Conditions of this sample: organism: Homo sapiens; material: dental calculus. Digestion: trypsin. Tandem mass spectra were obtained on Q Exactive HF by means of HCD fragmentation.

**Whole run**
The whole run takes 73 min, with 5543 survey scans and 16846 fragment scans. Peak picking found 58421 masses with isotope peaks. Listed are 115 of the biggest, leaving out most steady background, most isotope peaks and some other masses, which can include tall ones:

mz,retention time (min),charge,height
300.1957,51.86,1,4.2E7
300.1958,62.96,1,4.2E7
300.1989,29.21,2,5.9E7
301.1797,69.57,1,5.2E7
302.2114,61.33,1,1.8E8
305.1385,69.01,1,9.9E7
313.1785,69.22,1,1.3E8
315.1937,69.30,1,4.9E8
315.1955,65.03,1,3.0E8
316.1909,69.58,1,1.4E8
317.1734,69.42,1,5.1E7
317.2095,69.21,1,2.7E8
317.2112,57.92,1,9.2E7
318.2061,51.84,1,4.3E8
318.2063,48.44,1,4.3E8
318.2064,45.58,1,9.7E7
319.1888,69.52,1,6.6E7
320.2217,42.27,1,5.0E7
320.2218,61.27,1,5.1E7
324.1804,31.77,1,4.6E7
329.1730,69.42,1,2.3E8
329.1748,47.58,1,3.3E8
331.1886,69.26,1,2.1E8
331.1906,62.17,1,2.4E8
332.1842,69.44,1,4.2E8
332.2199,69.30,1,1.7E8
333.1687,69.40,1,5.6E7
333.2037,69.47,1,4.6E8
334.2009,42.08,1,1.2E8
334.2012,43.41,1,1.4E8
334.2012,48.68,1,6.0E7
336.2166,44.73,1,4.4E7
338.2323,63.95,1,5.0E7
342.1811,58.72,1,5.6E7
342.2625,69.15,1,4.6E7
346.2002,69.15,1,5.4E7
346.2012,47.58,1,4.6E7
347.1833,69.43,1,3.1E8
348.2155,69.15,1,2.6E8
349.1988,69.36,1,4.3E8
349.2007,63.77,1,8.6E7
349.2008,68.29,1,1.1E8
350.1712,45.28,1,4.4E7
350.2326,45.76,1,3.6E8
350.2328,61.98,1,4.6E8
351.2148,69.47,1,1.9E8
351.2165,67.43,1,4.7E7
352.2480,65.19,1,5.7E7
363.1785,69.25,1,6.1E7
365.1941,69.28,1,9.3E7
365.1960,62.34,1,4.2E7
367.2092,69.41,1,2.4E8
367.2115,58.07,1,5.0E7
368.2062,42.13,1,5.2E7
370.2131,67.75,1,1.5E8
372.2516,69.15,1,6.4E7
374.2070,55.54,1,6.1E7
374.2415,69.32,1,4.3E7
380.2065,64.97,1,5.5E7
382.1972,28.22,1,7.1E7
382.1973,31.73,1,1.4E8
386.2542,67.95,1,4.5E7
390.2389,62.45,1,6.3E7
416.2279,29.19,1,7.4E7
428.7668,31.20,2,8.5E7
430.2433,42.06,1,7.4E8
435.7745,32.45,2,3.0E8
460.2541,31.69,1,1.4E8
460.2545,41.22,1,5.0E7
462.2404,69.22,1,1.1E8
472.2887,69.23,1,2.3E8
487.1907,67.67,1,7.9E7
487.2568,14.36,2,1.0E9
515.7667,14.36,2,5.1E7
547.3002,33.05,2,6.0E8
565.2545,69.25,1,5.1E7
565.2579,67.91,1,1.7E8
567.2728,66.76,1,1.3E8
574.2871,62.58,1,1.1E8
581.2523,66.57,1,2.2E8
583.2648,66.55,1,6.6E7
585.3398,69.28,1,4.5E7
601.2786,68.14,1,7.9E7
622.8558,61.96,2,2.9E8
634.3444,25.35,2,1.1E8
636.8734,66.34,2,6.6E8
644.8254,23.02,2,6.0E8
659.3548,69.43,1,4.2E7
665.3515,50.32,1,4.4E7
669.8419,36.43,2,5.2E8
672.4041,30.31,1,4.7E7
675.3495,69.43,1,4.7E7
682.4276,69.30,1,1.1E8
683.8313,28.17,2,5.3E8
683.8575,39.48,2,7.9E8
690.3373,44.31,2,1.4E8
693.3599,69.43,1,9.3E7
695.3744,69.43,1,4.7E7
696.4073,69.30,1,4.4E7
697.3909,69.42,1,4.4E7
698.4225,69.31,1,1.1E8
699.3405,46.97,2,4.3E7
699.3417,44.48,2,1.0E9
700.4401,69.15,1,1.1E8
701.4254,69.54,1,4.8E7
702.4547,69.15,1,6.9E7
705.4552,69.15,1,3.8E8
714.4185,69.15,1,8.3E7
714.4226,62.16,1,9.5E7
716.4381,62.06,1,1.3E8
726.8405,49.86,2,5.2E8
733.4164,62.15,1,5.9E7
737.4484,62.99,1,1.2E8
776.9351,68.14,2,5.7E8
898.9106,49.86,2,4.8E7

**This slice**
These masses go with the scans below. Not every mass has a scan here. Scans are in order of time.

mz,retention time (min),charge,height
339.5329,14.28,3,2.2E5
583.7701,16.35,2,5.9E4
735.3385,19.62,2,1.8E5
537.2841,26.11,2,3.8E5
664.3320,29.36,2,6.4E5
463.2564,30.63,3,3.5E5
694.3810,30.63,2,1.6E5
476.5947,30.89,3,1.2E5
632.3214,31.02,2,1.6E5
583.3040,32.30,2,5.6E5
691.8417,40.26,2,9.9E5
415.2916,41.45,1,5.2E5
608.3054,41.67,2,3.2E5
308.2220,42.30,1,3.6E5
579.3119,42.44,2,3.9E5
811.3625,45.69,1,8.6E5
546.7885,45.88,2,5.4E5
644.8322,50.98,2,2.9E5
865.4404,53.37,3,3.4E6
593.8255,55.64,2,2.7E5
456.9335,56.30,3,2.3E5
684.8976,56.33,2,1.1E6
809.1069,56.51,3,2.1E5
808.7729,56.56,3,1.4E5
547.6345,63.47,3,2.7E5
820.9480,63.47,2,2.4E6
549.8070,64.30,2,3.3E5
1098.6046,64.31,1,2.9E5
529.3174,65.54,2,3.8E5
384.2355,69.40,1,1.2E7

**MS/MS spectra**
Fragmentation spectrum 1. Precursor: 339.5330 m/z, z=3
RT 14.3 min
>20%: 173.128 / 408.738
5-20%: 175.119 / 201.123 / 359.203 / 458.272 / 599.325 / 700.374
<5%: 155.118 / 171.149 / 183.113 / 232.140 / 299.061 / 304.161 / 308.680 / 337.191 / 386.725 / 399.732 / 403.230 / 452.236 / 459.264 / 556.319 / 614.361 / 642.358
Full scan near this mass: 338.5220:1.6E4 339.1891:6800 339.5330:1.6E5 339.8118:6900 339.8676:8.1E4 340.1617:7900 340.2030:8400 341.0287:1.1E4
Ion assignments: 175.119 -> y1, 304.161 -> y2, 403.230 -> y3, 308.680 -> y5^2, 359.203 -> y6^2, 408.738 -> y7^2, 458.272 -> y8^2, 201.123 -> b2, 614.361 -> b6, 599.325 -> y5-NH3, 700.374 -> y6-NH3, 399.732 -> y7-H2O^2, 183.113 -> b2-H2O, 173.128 -> a2
First choice: TVVTGRVER
How sure: near certain, 99%
Also possible: none found

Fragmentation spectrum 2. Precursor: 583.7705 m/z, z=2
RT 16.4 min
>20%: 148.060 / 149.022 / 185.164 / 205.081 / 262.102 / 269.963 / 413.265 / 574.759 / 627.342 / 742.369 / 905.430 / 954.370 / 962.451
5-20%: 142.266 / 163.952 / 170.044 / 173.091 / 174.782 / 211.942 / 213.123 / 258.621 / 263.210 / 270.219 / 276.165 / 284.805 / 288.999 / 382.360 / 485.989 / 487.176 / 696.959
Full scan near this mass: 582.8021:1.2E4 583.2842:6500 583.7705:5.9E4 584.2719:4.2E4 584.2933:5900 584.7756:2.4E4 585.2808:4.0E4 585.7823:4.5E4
Ion assignments: 148.060 -> y1, 205.081 -> y2, 262.102 -> y3, 954.370 -> y8, 627.342 -> b5, 742.369 -> b6, 905.430 -> b7, 962.451 -> b8, 185.164 -> a2, 574.759 -> precursor-H2O^2
First choice: IVREEN(+0.98)YGGQ(+0.98)
How sure: near certain, 99%
Also possible: none found

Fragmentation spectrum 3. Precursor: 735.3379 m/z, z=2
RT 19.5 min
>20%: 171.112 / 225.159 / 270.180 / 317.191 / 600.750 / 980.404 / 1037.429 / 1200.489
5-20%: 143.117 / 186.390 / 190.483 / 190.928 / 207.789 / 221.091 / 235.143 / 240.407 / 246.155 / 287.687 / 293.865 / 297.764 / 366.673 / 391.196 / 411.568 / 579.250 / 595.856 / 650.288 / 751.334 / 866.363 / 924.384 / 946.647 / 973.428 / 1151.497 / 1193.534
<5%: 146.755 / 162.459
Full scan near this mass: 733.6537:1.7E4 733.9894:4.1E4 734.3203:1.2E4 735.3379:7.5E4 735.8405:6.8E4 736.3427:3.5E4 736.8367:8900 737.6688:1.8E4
Ion assignments: 246.155 -> y2, 317.191 -> y3, 579.250 -> y5, 650.288 -> y6, 751.334 -> y7, 866.363 -> y8, 980.404 -> y10, 1037.429 -> y11, 1200.489 -> y12, 600.750 -> y12^2, 171.112 -> b2, 270.180 -> b3, 973.428 -> y11-CH4SO, 143.117 -> a2, 221.091 -> int. YG, 391.196 -> int. AVYG
First choice: VAVYGGGN(+0.98)TAM(+15.99)DAAR
How sure: near certain, 99%
Also possible: none found

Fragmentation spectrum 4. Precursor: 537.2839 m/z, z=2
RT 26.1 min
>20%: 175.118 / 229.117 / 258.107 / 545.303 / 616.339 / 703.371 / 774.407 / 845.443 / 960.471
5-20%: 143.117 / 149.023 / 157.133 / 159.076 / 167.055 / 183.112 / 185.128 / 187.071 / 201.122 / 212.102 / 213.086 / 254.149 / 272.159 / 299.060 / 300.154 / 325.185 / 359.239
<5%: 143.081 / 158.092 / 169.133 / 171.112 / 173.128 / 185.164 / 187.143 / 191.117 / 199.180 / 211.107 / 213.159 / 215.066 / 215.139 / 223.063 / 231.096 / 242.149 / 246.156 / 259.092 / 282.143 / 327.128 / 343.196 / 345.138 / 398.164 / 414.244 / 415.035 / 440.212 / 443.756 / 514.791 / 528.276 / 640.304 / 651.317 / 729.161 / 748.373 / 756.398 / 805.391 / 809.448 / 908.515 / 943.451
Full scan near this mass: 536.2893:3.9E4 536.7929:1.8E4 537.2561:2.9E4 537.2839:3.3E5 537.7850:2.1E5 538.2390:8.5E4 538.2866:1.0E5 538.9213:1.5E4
Ion assignments: 175.118 -> y1, 246.156 -> y2, 359.239 -> y3, 545.303 -> y5, 616.339 -> y6, 703.371 -> y7, 774.407 -> y8, 845.443 -> y9, 960.471 -> y10, 229.117 -> b2, 300.154 -> b3, 158.092 -> y1-NH3, 756.398 -> y8-H2O, 943.451 -> y10-NH3, 211.107 -> b2-H2O, 282.143 -> b3-H2O, 440.212 -> b5-H2O, 201.122 -> a2, 272.159 -> a3, 528.276 -> precursor-H2O^2, 143.081 -> int. AA, 157.133 -> int. LA-CO, 159.076 -> int. AS, 185.128 -> int. LA, 187.071 -> int. DA, 258.107 -> int. DAA, 345.138 -> int. DAAS
First choice: LDAASAGELAR
How sure: near certain, 99%
Also possible: none found

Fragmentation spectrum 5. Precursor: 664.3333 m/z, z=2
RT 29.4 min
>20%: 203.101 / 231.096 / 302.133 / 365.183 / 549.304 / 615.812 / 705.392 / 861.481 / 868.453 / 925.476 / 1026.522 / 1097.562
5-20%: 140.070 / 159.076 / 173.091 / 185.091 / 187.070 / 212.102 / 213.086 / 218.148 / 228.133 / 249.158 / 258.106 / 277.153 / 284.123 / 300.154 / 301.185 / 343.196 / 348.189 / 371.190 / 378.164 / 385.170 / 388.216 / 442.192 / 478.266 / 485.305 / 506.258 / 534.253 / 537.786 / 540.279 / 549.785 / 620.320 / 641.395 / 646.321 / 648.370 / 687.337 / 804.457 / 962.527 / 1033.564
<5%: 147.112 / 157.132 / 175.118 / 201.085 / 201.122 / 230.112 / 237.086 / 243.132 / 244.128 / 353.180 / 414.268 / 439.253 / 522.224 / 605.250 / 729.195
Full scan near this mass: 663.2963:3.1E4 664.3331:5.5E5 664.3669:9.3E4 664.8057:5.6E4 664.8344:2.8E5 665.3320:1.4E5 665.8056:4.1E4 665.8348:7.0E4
Ion assignments: 365.183 -> y3, 478.266 -> y4, 648.370 -> y6, 705.392 -> y7, 868.453 -> y8, 925.476 -> y9, 1026.522 -> y10, 1097.562 -> y11, 231.096 -> b2, 302.133 -> b3, 201.085 -> y2-NH3, 213.086 -> b2-H2O, 284.123 -> b3-H2O, 385.170 -> b4-H2O, 442.192 -> b5-H2O, 605.250 -> b6-H2O, 203.101 -> a2, 159.076 -> int. TG, 173.091 -> int. AT, 212.102 -> int. ATG-H2O, 228.133 -> int. GAV, 230.112 -> int. ATG
First choice: TEATGYGAVLFAQ
How sure: near certain, 99%
Also possible: none found

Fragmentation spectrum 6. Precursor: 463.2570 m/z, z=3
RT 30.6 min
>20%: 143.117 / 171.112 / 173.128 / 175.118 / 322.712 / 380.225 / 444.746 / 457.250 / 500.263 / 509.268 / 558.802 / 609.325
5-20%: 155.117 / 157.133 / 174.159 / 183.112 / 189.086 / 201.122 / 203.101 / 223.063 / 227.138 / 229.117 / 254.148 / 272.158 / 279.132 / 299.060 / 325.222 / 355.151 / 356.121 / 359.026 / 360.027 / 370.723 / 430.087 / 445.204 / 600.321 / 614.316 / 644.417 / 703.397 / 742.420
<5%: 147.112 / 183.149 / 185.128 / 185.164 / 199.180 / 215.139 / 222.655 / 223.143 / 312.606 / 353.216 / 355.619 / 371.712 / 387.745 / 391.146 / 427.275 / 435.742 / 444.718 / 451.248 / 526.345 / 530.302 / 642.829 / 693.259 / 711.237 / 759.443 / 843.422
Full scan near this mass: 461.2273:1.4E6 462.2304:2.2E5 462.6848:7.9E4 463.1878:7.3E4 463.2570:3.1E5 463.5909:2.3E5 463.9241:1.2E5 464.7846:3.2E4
Ion assignments: 175.118 -> y1, 222.655 -> y3^2, 644.417 -> y5, 322.712 -> y5^2, 759.443 -> y6, 380.225 -> y6^2, 444.746 -> y7^2, 509.268 -> y8^2, 558.802 -> y9^2, 609.325 -> y10^2, 171.112 -> b2, 272.158 -> b3, 427.275 -> y3-NH3, 526.345 -> y4-NH3, 742.420 -> y6-NH3, 371.712 -> y6-NH3^2, 435.742 -> y7-H2O^2, 600.321 -> y10-H2O^2, 254.148 -> b3-H2O, 353.216 -> b4-H2O, 143.117 -> a2, 457.250 -> precursor-H2O^3, 173.128 -> int. TV-CO, 183.112 -> int. TV-H2O, 201.122 -> int. TV, 215.139 -> int. LT, 229.117 -> int. VE
First choice: GLTVEQ(+0.98)DTVLRR
How sure: near certain, 99%
Also possible: none found

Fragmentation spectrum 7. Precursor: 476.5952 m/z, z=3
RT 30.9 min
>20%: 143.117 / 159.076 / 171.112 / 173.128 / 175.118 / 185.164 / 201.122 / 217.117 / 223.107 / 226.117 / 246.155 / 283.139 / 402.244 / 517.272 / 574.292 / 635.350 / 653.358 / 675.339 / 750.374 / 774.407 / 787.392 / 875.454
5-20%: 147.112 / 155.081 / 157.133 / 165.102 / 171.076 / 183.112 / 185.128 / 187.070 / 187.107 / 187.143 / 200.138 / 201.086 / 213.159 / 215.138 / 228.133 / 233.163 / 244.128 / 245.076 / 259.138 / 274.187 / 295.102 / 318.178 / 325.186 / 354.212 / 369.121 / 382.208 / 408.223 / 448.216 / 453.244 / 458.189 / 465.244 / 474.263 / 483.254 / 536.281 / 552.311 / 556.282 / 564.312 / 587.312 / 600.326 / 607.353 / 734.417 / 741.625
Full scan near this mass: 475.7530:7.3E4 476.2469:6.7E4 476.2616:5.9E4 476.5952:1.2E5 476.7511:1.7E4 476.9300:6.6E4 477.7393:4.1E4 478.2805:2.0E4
Ion assignments: 175.118 -> y1, 246.155 -> y2, 402.244 -> y4, 517.272 -> y5, 259.138 -> y5^2, 574.292 -> y6, 675.339 -> y7, 774.407 -> y8, 875.454 -> y9, 600.326 -> y12^2, 171.112 -> b2, 228.133 -> b3, 325.186 -> b4, 453.244 -> b5, 552.311 -> b6, 653.358 -> b7, 556.282 -> y6-H2O, 635.350 -> b7-H2O, 734.417 -> b8-H2O, 143.117 -> a2, 200.138 -> a3, 155.081 -> int. GP, 159.076 -> int. TG, 173.128 -> int. VT-CO, 183.112 -> int. VT-H2O, 201.122 -> int. VT, 226.117 -> int. PQ, 283.139 -> int. GPQ, 382.208 -> int. VGPQ
First choice: AVGPQVTVTGDGVAR via the M+1 peak
How sure: near certain, 99%
Also possible: none found

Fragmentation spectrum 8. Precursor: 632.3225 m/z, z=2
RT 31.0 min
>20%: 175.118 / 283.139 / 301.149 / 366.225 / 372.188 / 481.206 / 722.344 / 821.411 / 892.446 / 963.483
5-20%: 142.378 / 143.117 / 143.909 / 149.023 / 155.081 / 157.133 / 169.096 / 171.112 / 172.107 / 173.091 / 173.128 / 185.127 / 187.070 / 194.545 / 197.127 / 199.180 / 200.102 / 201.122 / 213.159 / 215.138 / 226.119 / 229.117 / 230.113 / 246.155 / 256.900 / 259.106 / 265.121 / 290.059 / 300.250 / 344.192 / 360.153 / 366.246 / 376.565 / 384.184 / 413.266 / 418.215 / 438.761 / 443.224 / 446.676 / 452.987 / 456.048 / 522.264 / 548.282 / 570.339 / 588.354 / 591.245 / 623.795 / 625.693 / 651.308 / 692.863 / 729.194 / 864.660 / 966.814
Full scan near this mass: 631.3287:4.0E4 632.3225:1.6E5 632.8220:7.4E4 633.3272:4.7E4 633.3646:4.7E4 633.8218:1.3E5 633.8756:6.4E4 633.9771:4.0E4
Ion assignments: 175.118 -> y1, 246.155 -> y2, 522.264 -> y4, 651.308 -> y5, 722.344 -> y6, 821.411 -> y7, 892.446 -> y8, 963.483 -> y9, 173.091 -> b2, 301.149 -> b3, 372.188 -> b4, 443.224 -> b5, 155.081 -> b2-H2O, 283.139 -> b3-H2O, 344.192 -> a4, 143.117 -> int. AV-CO, 171.112 -> int. AV, 172.107 -> int. QA-CO, 200.102 -> int. QA, 230.113 -> int. TQ
First choice: ATQAAVAEFEAR
How sure: near certain, 99%
Also possible: none found

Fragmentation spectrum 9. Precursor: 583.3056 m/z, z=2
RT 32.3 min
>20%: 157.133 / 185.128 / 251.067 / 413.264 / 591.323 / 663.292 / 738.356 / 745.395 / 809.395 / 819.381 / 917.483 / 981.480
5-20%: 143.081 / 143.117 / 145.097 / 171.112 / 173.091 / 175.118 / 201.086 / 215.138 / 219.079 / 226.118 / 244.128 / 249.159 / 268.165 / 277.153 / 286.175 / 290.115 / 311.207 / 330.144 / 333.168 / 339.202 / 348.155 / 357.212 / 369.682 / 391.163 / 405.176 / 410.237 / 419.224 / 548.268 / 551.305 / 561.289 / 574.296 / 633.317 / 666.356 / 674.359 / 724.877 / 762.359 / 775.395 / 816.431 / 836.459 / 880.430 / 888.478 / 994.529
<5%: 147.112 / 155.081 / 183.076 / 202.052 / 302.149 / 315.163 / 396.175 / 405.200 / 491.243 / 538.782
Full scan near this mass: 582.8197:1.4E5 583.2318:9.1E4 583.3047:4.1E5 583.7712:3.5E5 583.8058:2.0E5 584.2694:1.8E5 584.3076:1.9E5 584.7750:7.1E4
Ion assignments: 175.118 -> y1, 591.323 -> y5, 738.356 -> y6, 369.682 -> y6^2, 809.395 -> y7, 405.200 -> y7^2, 880.430 -> y8, 981.480 -> y9, 491.243 -> y9^2, 185.128 -> b2, 286.175 -> b3, 357.212 -> b4, 674.359 -> y6-CH4SO, 745.395 -> y7-CH4SO, 816.431 -> y8-CH4SO, 917.483 -> y9-CH4SO, 538.782 -> y10-H2O^2, 268.165 -> b3-H2O, 339.202 -> b4-H2O, 410.237 -> b5-H2O, 157.133 -> a2, 551.305 -> precursor-CH4SO^2, 574.296 -> precursor-H2O^2, 143.081 -> int. AA, 145.097 -> int. TA-CO, 155.081 -> int. TA-H2O, 173.091 -> int. TA, 215.138 -> int. LT, 219.079 -> int. AM(+15.99), 226.118 -> int. TAA-H2O, 244.128 -> int. TAA, 290.115 -> int. AAM(+15.99), 391.163 -> int. TAAM(+15.99)
First choice: ALTAAM(+15.99)PTFAR
How sure: near certain, 99%
Also possible: none found

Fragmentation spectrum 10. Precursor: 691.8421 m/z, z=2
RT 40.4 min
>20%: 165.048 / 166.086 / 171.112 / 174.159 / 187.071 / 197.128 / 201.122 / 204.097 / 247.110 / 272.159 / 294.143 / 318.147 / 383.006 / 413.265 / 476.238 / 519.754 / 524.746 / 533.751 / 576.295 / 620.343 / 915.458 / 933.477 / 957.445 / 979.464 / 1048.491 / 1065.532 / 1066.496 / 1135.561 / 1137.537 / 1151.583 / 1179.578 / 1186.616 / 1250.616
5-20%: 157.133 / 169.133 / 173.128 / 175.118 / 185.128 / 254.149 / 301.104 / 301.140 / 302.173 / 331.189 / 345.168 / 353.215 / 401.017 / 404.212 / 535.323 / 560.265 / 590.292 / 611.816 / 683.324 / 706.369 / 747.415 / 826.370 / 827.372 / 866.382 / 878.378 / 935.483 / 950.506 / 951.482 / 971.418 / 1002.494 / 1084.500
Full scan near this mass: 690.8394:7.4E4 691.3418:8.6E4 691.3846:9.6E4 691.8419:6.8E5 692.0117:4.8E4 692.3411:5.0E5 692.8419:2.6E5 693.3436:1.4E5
Ion assignments: 204.097 -> y2, 404.212 -> y4, 950.506 -> y9, 1065.532 -> y10, 171.112 -> b2, 318.147 -> b3, 866.382 -> b8, 979.464 -> b9, 1066.496 -> b10, 533.751 -> b10^2, 1179.578 -> b11, 590.292 -> b11^2, 1250.616 -> b12, 187.071 -> y2-NH3, 933.477 -> y9-NH3, 254.149 -> b3-CH4SO, 1002.494 -> b10-CH4SO, 1048.491 -> b10-H2O, 524.746 -> b10-H2O^2, 1186.616 -> b12-CH4SO, 1151.583 -> a11, 683.324 -> precursor-NH3^2, 157.133 -> int. LA-CO, 173.128 -> int. IS-CO, 185.128 -> int. LA, 201.122 -> int. IS, 272.159 -> int. SLA
First choice: LGM(+15.99)DGYRGISLAN
How sure: near certain, 99%
Also possible: none found

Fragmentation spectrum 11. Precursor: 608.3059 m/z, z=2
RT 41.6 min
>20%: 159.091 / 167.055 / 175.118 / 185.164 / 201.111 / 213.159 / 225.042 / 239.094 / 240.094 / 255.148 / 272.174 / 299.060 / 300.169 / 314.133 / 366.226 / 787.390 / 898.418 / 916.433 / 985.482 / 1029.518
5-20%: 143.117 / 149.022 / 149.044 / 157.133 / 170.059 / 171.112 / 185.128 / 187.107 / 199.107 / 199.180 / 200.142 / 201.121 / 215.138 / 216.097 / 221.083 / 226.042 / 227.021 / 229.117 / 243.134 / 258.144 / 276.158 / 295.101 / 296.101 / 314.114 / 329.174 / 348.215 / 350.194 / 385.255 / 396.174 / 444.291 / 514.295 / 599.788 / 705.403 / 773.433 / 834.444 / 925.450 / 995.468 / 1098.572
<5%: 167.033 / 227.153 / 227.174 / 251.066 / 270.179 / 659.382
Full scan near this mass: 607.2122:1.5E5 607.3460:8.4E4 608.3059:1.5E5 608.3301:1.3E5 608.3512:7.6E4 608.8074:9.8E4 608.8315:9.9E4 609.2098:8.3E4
Ion assignments: 175.118 -> y1, 272.174 -> y2, 385.255 -> y3, 514.295 -> y4, 787.390 -> y7, 916.433 -> y8, 1029.518 -> y9, 300.169 -> b2, 898.418 -> y8-H2O, 599.788 -> precursor-NH3^2, 159.091 -> imm W
First choice: WLQ(+0.98)GSQ(+0.98)ELPR
How sure: near certain, 99%
Also possible: none found

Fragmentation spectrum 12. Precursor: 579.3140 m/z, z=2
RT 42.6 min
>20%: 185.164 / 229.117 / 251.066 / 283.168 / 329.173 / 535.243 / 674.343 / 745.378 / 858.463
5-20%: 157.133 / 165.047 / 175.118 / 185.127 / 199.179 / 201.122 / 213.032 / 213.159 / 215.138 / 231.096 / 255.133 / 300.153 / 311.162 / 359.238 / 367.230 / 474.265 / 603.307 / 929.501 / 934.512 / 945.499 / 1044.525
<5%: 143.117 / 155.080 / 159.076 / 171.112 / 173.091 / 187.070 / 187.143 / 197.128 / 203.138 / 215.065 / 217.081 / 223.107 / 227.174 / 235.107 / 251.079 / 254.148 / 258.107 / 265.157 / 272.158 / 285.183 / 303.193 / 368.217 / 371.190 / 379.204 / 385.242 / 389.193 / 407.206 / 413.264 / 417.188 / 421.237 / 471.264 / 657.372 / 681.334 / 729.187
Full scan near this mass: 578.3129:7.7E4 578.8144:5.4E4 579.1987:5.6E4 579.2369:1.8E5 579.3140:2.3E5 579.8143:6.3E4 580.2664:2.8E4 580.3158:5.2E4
Ion assignments: 203.138 -> y2, 359.238 -> y3, 474.265 -> y4, 603.307 -> y5, 674.343 -> y6, 745.378 -> y7, 858.463 -> y8, 929.501 -> y9, 1044.525 -> y10, 229.117 -> b2, 300.153 -> b3, 185.127 -> y2-H2O, 201.122 -> a2, 272.158 -> a3, 371.190 -> int. DALA
First choice: LDALAAQ(+0.98)DRLA
How sure: near certain, 99%
Also possible: none found

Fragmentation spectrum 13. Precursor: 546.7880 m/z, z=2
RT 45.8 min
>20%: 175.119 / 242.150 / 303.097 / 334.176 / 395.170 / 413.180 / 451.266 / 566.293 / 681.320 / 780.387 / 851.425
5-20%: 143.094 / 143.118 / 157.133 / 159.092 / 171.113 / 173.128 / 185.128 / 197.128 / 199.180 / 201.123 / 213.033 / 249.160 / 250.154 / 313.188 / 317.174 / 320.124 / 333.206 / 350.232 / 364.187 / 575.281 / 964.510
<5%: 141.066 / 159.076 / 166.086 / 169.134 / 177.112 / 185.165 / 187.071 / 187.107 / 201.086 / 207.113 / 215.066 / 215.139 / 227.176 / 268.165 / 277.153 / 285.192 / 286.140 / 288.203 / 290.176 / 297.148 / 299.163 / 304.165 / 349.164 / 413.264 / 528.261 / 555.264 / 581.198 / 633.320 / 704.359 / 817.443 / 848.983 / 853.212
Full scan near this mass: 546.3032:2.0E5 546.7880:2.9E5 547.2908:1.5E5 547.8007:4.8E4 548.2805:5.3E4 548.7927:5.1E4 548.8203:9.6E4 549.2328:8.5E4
Ion assignments: 175.119 -> y1, 288.203 -> y2, 451.266 -> y3, 566.293 -> y4, 681.320 -> y5, 780.387 -> y6, 851.425 -> y7, 964.510 -> y8, 242.150 -> b3, 313.188 -> b4, 285.192 -> a4, 143.118 -> int. AV-CO, 157.133 -> int. AI-CO, 171.113 -> int. AV, 185.128 -> int. AI, 249.160 -> int. YL-CO, 277.153 -> int. YL, 286.140 -> int. AVD
First choice: GAIAVDDYLR
How sure: near certain, 99%
Also possible: none found

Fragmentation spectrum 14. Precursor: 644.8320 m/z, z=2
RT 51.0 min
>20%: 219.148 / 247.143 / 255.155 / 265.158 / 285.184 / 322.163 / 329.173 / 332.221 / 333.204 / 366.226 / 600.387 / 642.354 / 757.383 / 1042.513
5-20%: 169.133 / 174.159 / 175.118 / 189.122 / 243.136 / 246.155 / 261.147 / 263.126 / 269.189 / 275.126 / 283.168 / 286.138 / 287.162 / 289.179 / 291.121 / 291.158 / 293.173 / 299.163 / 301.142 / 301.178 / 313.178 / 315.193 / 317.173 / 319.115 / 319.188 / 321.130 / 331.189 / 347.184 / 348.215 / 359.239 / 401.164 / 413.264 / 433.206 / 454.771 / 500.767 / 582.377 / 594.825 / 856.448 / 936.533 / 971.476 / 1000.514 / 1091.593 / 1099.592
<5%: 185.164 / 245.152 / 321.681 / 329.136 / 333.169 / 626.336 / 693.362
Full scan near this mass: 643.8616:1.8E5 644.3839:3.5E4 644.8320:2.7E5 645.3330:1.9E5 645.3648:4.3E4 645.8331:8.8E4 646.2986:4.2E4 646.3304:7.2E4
Ion assignments: 175.118 -> y1, 246.155 -> y2, 359.239 -> y3, 642.354 -> y6, 321.681 -> y6^2, 757.383 -> y7, 856.448 -> y8, 971.476 -> y9, 1042.513 -> y10, 247.143 -> b2, 433.206 -> b4, 219.148 -> a2, 286.138 -> int. VAN(+0.98), 401.164 -> int. AN(+0.98)VD
First choice: FVAN(+0.98)VDPADLAR
How sure: near certain, 99%
Also possible: none found

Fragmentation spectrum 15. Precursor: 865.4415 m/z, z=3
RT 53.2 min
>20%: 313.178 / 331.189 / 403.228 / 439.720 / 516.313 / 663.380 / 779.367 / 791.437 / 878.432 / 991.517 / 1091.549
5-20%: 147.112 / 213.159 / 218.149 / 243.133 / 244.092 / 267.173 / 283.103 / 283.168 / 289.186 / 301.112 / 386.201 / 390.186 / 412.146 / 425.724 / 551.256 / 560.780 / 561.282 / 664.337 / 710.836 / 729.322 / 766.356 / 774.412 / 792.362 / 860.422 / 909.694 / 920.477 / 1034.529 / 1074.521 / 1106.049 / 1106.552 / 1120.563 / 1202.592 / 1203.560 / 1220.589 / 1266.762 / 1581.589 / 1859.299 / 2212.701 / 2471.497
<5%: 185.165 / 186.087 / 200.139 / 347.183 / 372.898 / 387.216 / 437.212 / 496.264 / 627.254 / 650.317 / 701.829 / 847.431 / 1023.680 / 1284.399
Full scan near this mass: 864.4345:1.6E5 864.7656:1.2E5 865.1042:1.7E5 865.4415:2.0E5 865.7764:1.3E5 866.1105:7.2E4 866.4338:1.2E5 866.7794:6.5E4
Ion assignments: 147.112 -> y1, 218.149 -> y2, 289.186 -> y3, 403.228 -> y4, 516.313 -> y5, 663.380 -> y6, 791.437 -> y7, 920.477 -> y8, 1034.529 -> y9, 1091.549 -> y10, 1220.589 -> y11, 1106.049 -> y20^2, 386.201 -> y4-NH3, 774.412 -> y7-NH3, 1074.521 -> y10-NH3, 1203.560 -> y11-NH3, 200.139 -> a2, 283.103 -> int. EGN-H2O, 301.112 -> int. EGN, 437.212 -> int. LGEH, 1106.552 -> y20^2 iso1
First choice: QVRLGEHNIDVLEGNEQFINAAK
How sure: very likely, 90%
Also possible: none found

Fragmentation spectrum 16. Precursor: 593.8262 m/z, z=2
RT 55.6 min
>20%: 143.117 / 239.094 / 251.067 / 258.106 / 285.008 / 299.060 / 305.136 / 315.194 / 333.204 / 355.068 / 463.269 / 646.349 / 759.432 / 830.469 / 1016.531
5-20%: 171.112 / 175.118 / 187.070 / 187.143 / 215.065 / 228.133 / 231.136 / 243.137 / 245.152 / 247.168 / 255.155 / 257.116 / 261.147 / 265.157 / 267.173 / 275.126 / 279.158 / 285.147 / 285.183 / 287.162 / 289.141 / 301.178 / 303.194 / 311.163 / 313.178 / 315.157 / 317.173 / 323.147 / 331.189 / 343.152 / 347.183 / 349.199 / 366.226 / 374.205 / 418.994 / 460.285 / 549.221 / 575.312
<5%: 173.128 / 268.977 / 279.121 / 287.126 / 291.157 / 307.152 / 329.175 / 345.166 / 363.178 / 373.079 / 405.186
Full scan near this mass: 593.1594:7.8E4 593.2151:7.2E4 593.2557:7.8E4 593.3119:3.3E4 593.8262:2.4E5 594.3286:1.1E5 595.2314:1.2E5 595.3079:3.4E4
Ion assignments: 175.118 -> y1, 460.285 -> y4, 575.312 -> y5, 646.349 -> y6, 759.432 -> y7, 830.469 -> y8, 1016.531 -> y10, 171.112 -> b2, 228.133 -> b3, 143.117 -> a2, 258.106 -> int. GQ(+0.98)A
First choice: GIGQ(+0.98)AIADTLAR
How sure: near certain, 99%
Also possible: none found

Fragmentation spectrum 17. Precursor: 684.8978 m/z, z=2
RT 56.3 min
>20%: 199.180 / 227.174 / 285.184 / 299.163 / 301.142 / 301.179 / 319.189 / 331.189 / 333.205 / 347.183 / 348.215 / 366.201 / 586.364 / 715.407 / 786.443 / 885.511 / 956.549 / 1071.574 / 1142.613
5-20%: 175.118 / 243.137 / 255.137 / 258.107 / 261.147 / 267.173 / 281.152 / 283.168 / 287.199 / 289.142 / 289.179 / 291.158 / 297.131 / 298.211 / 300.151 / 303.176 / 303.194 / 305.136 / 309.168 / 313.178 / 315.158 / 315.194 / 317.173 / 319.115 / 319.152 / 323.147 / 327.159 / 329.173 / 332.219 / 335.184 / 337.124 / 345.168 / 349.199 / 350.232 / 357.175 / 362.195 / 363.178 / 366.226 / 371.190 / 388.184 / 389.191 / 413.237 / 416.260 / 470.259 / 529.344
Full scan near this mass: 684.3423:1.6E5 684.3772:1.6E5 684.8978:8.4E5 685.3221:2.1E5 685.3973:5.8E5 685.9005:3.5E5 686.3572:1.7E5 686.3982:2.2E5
Ion assignments: 175.118 -> y1, 303.176 -> y2, 416.260 -> y3, 529.344 -> y4, 586.364 -> y5, 715.407 -> y6, 786.443 -> y7, 885.511 -> y8, 956.549 -> y9, 1071.574 -> y10, 1142.613 -> y11, 227.174 -> b2, 298.211 -> b3, 413.237 -> b4, 349.199 -> y6-H2O^2, 470.259 -> y9-NH3^2, 199.180 -> a2, 258.107 -> int. ADA, 357.175 -> int. ADAV, 371.190 -> int. IADA
First choice: IIADAVAEGLIQR
How sure: near certain, 99%
Also possible: none found

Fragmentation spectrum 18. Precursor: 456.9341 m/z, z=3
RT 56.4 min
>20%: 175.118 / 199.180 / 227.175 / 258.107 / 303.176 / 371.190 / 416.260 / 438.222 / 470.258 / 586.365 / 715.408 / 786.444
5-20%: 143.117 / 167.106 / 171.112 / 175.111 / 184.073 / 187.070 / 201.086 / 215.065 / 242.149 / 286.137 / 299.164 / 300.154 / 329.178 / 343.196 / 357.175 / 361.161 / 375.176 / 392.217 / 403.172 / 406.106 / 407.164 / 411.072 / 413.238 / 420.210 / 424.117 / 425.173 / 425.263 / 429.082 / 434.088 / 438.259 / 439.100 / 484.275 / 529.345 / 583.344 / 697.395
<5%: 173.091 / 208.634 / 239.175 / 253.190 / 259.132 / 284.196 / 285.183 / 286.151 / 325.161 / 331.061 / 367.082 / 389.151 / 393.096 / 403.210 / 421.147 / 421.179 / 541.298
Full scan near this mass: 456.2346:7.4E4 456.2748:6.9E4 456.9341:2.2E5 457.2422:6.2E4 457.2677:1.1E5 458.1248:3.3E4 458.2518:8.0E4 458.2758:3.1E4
Same neutral mass as scan 17, in a different charge state and at about the same time. The peaks in common include scan 17's b4, y1, y2, y3, y4, y5, y6 and y7.
Ion assignments: 175.118 -> y1, 303.176 -> y2, 416.260 -> y3, 208.634 -> y3^2, 529.345 -> y4, 586.365 -> y5, 715.408 -> y6, 786.444 -> y7, 227.175 -> b2, 413.238 -> b4, 484.275 -> b5, 583.344 -> b6, 286.151 -> y2-NH3, 697.395 -> y6-H2O, 199.180 -> a2, 143.117 -> int. AV-CO, 171.112 -> int. AV, 173.091 -> int. AE-CO, 187.070 -> int. AD, 201.086 -> int. AE, 242.149 -> int. IQ, 258.107 -> int. ADA, 284.196 -> int. GLI, 286.137 -> int. DAV, 300.154 -> int. IAD, 357.175 -> int. ADAV, 371.190 -> int. IADA
First choice: IIADAVAEGLIQR
How sure: near certain, 99%
Also possible: none found

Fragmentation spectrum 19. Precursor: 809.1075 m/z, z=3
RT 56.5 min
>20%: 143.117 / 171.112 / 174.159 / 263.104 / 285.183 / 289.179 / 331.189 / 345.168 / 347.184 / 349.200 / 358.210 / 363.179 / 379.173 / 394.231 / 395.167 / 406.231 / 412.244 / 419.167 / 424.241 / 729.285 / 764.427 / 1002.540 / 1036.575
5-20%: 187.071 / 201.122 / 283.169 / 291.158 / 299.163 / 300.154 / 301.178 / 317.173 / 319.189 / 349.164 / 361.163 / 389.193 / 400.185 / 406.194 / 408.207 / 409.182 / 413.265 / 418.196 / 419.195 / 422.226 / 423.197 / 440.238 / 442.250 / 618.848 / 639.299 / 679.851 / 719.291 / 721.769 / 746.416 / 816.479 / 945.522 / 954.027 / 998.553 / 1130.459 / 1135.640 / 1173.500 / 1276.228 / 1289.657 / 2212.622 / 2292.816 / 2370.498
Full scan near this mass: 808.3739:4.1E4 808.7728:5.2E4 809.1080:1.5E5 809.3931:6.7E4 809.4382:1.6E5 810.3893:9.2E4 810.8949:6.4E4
Ion assignments: 816.479 -> y8, 945.522 -> y9, 1002.540 -> y10, 1289.657 -> y13, 998.553 -> y19^2, 171.112 -> b2, 300.154 -> b3, 1036.575 -> b9, 1135.640 -> b10, 618.848 -> b11^2, 201.122 -> y2-NH3, 143.117 -> a2
First choice: AVEEPLRQIVTN(+0.98)AGEEASVIVAK via the M+1 peak
How sure: very likely, 90%
Also possible: none found

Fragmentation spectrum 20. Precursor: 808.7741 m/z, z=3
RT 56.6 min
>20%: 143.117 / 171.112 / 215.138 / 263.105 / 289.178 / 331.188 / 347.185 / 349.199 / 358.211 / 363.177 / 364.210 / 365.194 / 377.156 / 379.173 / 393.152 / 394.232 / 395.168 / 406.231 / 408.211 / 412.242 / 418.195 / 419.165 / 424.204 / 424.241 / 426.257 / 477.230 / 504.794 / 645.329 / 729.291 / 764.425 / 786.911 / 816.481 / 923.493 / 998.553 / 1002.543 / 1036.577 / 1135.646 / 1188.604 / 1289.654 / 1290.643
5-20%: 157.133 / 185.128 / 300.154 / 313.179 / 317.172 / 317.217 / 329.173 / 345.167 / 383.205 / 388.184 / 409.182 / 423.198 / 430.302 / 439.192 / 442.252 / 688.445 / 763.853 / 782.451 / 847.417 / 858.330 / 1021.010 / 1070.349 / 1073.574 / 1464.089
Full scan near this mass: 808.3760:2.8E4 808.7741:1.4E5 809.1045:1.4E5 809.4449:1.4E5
Ion assignments: 317.217 -> y3, 430.302 -> y4, 816.481 -> y8, 1002.543 -> y10, 1073.574 -> y11, 1188.604 -> y12, 1289.654 -> y13, 645.329 -> y13^2, 998.553 -> y19^2, 171.112 -> b2, 300.154 -> b3, 923.493 -> b8, 1036.577 -> b9, 1135.646 -> b10, 143.117 -> a2
First choice: AVEEPLRQIVTN(+0.98)AGEEASVIVAK
How sure: near certain, 99%
Also possible: none found

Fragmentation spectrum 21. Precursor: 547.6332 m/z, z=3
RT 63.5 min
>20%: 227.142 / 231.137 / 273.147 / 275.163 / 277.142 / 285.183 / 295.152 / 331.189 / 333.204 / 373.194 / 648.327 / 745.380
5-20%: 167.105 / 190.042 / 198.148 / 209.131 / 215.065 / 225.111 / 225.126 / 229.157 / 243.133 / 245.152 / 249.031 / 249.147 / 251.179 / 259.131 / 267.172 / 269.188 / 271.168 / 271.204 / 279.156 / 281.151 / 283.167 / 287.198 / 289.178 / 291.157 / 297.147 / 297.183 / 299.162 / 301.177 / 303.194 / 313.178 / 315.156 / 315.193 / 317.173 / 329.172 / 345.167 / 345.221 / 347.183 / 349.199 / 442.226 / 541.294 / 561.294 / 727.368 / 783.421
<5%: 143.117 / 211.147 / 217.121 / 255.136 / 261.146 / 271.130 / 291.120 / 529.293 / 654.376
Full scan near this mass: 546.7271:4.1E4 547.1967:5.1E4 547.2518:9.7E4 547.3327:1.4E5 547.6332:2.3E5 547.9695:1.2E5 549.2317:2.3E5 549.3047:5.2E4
Ion assignments: 345.221 -> y3, 561.294 -> y5, 281.151 -> y5^2, 648.327 -> y6, 745.380 -> y7, 373.194 -> y7^2, 442.226 -> b5, 541.294 -> b6, 654.376 -> b7, 783.421 -> b8, 727.368 -> y7-H2O
First choice: AAGIEVLEIPSSELGR
How sure: near certain, 99%
Also possible: none found

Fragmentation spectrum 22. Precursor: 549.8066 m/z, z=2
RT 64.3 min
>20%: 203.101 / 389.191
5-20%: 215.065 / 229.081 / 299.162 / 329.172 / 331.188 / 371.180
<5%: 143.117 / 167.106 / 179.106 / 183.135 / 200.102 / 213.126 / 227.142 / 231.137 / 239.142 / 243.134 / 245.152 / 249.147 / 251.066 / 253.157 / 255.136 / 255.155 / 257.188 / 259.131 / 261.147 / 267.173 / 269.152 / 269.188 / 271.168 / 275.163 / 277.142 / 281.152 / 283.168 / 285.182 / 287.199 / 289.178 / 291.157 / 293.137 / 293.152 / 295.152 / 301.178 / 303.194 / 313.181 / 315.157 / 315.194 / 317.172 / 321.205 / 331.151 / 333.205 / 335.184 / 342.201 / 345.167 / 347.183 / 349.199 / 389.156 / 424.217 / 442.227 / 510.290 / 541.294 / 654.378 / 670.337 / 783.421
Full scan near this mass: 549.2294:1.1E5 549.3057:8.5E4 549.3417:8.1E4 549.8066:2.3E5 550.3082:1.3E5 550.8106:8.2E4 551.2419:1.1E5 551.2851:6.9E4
Against scan 21, the neutral mass is about 542.28 Da lighter. Recurring here: scan 21's b5, b6, b7 and b8. Shifted by that mass: scan 21's y7 to 203.101 (y2 here).
Ion assignments: 203.101 -> y2, 200.102 -> b3, 442.227 -> b5, 541.294 -> b6, 654.378 -> b7, 783.421 -> b8, 424.217 -> b5-H2O
First choice: AAGIEVLEIPS
How sure: near certain, 99%
Also possible: none found

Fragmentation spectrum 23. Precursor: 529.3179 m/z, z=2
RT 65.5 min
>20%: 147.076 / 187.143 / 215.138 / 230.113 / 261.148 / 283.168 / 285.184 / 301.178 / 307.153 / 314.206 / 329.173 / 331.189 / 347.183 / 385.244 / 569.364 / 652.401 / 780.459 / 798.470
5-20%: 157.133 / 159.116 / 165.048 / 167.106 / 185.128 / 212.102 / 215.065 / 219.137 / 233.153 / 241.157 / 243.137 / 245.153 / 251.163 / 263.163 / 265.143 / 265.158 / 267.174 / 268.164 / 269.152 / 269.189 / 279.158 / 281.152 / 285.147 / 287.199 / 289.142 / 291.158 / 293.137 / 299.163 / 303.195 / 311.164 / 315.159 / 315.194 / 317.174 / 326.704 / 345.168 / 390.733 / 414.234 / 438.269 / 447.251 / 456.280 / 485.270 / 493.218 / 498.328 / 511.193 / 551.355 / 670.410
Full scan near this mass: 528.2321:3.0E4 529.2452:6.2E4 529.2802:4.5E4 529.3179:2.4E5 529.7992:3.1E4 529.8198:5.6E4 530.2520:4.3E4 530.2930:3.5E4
Ion assignments: 147.076 -> y2, 215.138 -> b2, 314.206 -> b3, 385.244 -> b4, 498.328 -> b5, 569.364 -> b6, 670.410 -> b7, 798.470 -> b8, 551.355 -> b6-H2O, 652.401 -> b7-H2O, 780.459 -> b8-H2O, 187.143 -> a2, 414.234 -> int. LATQ
First choice: TLVALATQLAG
How sure: near certain, 99%
Also possible: none found

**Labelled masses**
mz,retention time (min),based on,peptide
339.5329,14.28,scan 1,TVVTGRVER
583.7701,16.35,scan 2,IVREEN(+0.98)YGGQ(+0.98)
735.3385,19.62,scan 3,VAVYGGGN(+0.98)TAM(+15.99)DAAR
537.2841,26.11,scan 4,LDAASAGELAR
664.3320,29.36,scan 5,TEATGYGAVLFAQ
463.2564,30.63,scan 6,GLTVEQ(+0.98)DTVLRR
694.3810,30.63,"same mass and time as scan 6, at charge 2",GLTVEQ(+0.98)DTVLRR
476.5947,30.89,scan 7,AVGPQVTVTGDGVAR via the M+1 peak
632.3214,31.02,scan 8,ATQAAVAEFEAR
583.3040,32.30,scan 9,ALTAAM(+15.99)PTFAR
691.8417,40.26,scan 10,LGM(+15.99)DGYRGISLAN
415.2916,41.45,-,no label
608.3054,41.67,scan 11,WLQ(+0.98)GSQ(+0.98)ELPR
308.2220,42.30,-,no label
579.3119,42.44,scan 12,LDALAAQ(+0.98)DRLA
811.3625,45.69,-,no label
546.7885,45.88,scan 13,GAIAVDDYLR
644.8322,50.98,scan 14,FVAN(+0.98)VDPADLAR
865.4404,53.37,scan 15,QVRLGEHNIDVLEGNEQFINAAK
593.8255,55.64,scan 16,GIGQ(+0.98)AIADTLAR
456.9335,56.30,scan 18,IIADAVAEGLIQR
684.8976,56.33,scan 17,IIADAVAEGLIQR
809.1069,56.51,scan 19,AVEEPLRQIVTN(+0.98)AGEEASVIVAK via the M+1 peak
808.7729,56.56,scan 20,AVEEPLRQIVTN(+0.98)AGEEASVIVAK
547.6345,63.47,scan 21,AAGIEVLEIPSSELGR
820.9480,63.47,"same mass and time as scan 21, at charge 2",AAGIEVLEIPSSELGR
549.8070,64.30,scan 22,AAGIEVLEIPS
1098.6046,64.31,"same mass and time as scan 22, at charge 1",AAGIEVLEIPS
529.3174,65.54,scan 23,TLVALATQLAG
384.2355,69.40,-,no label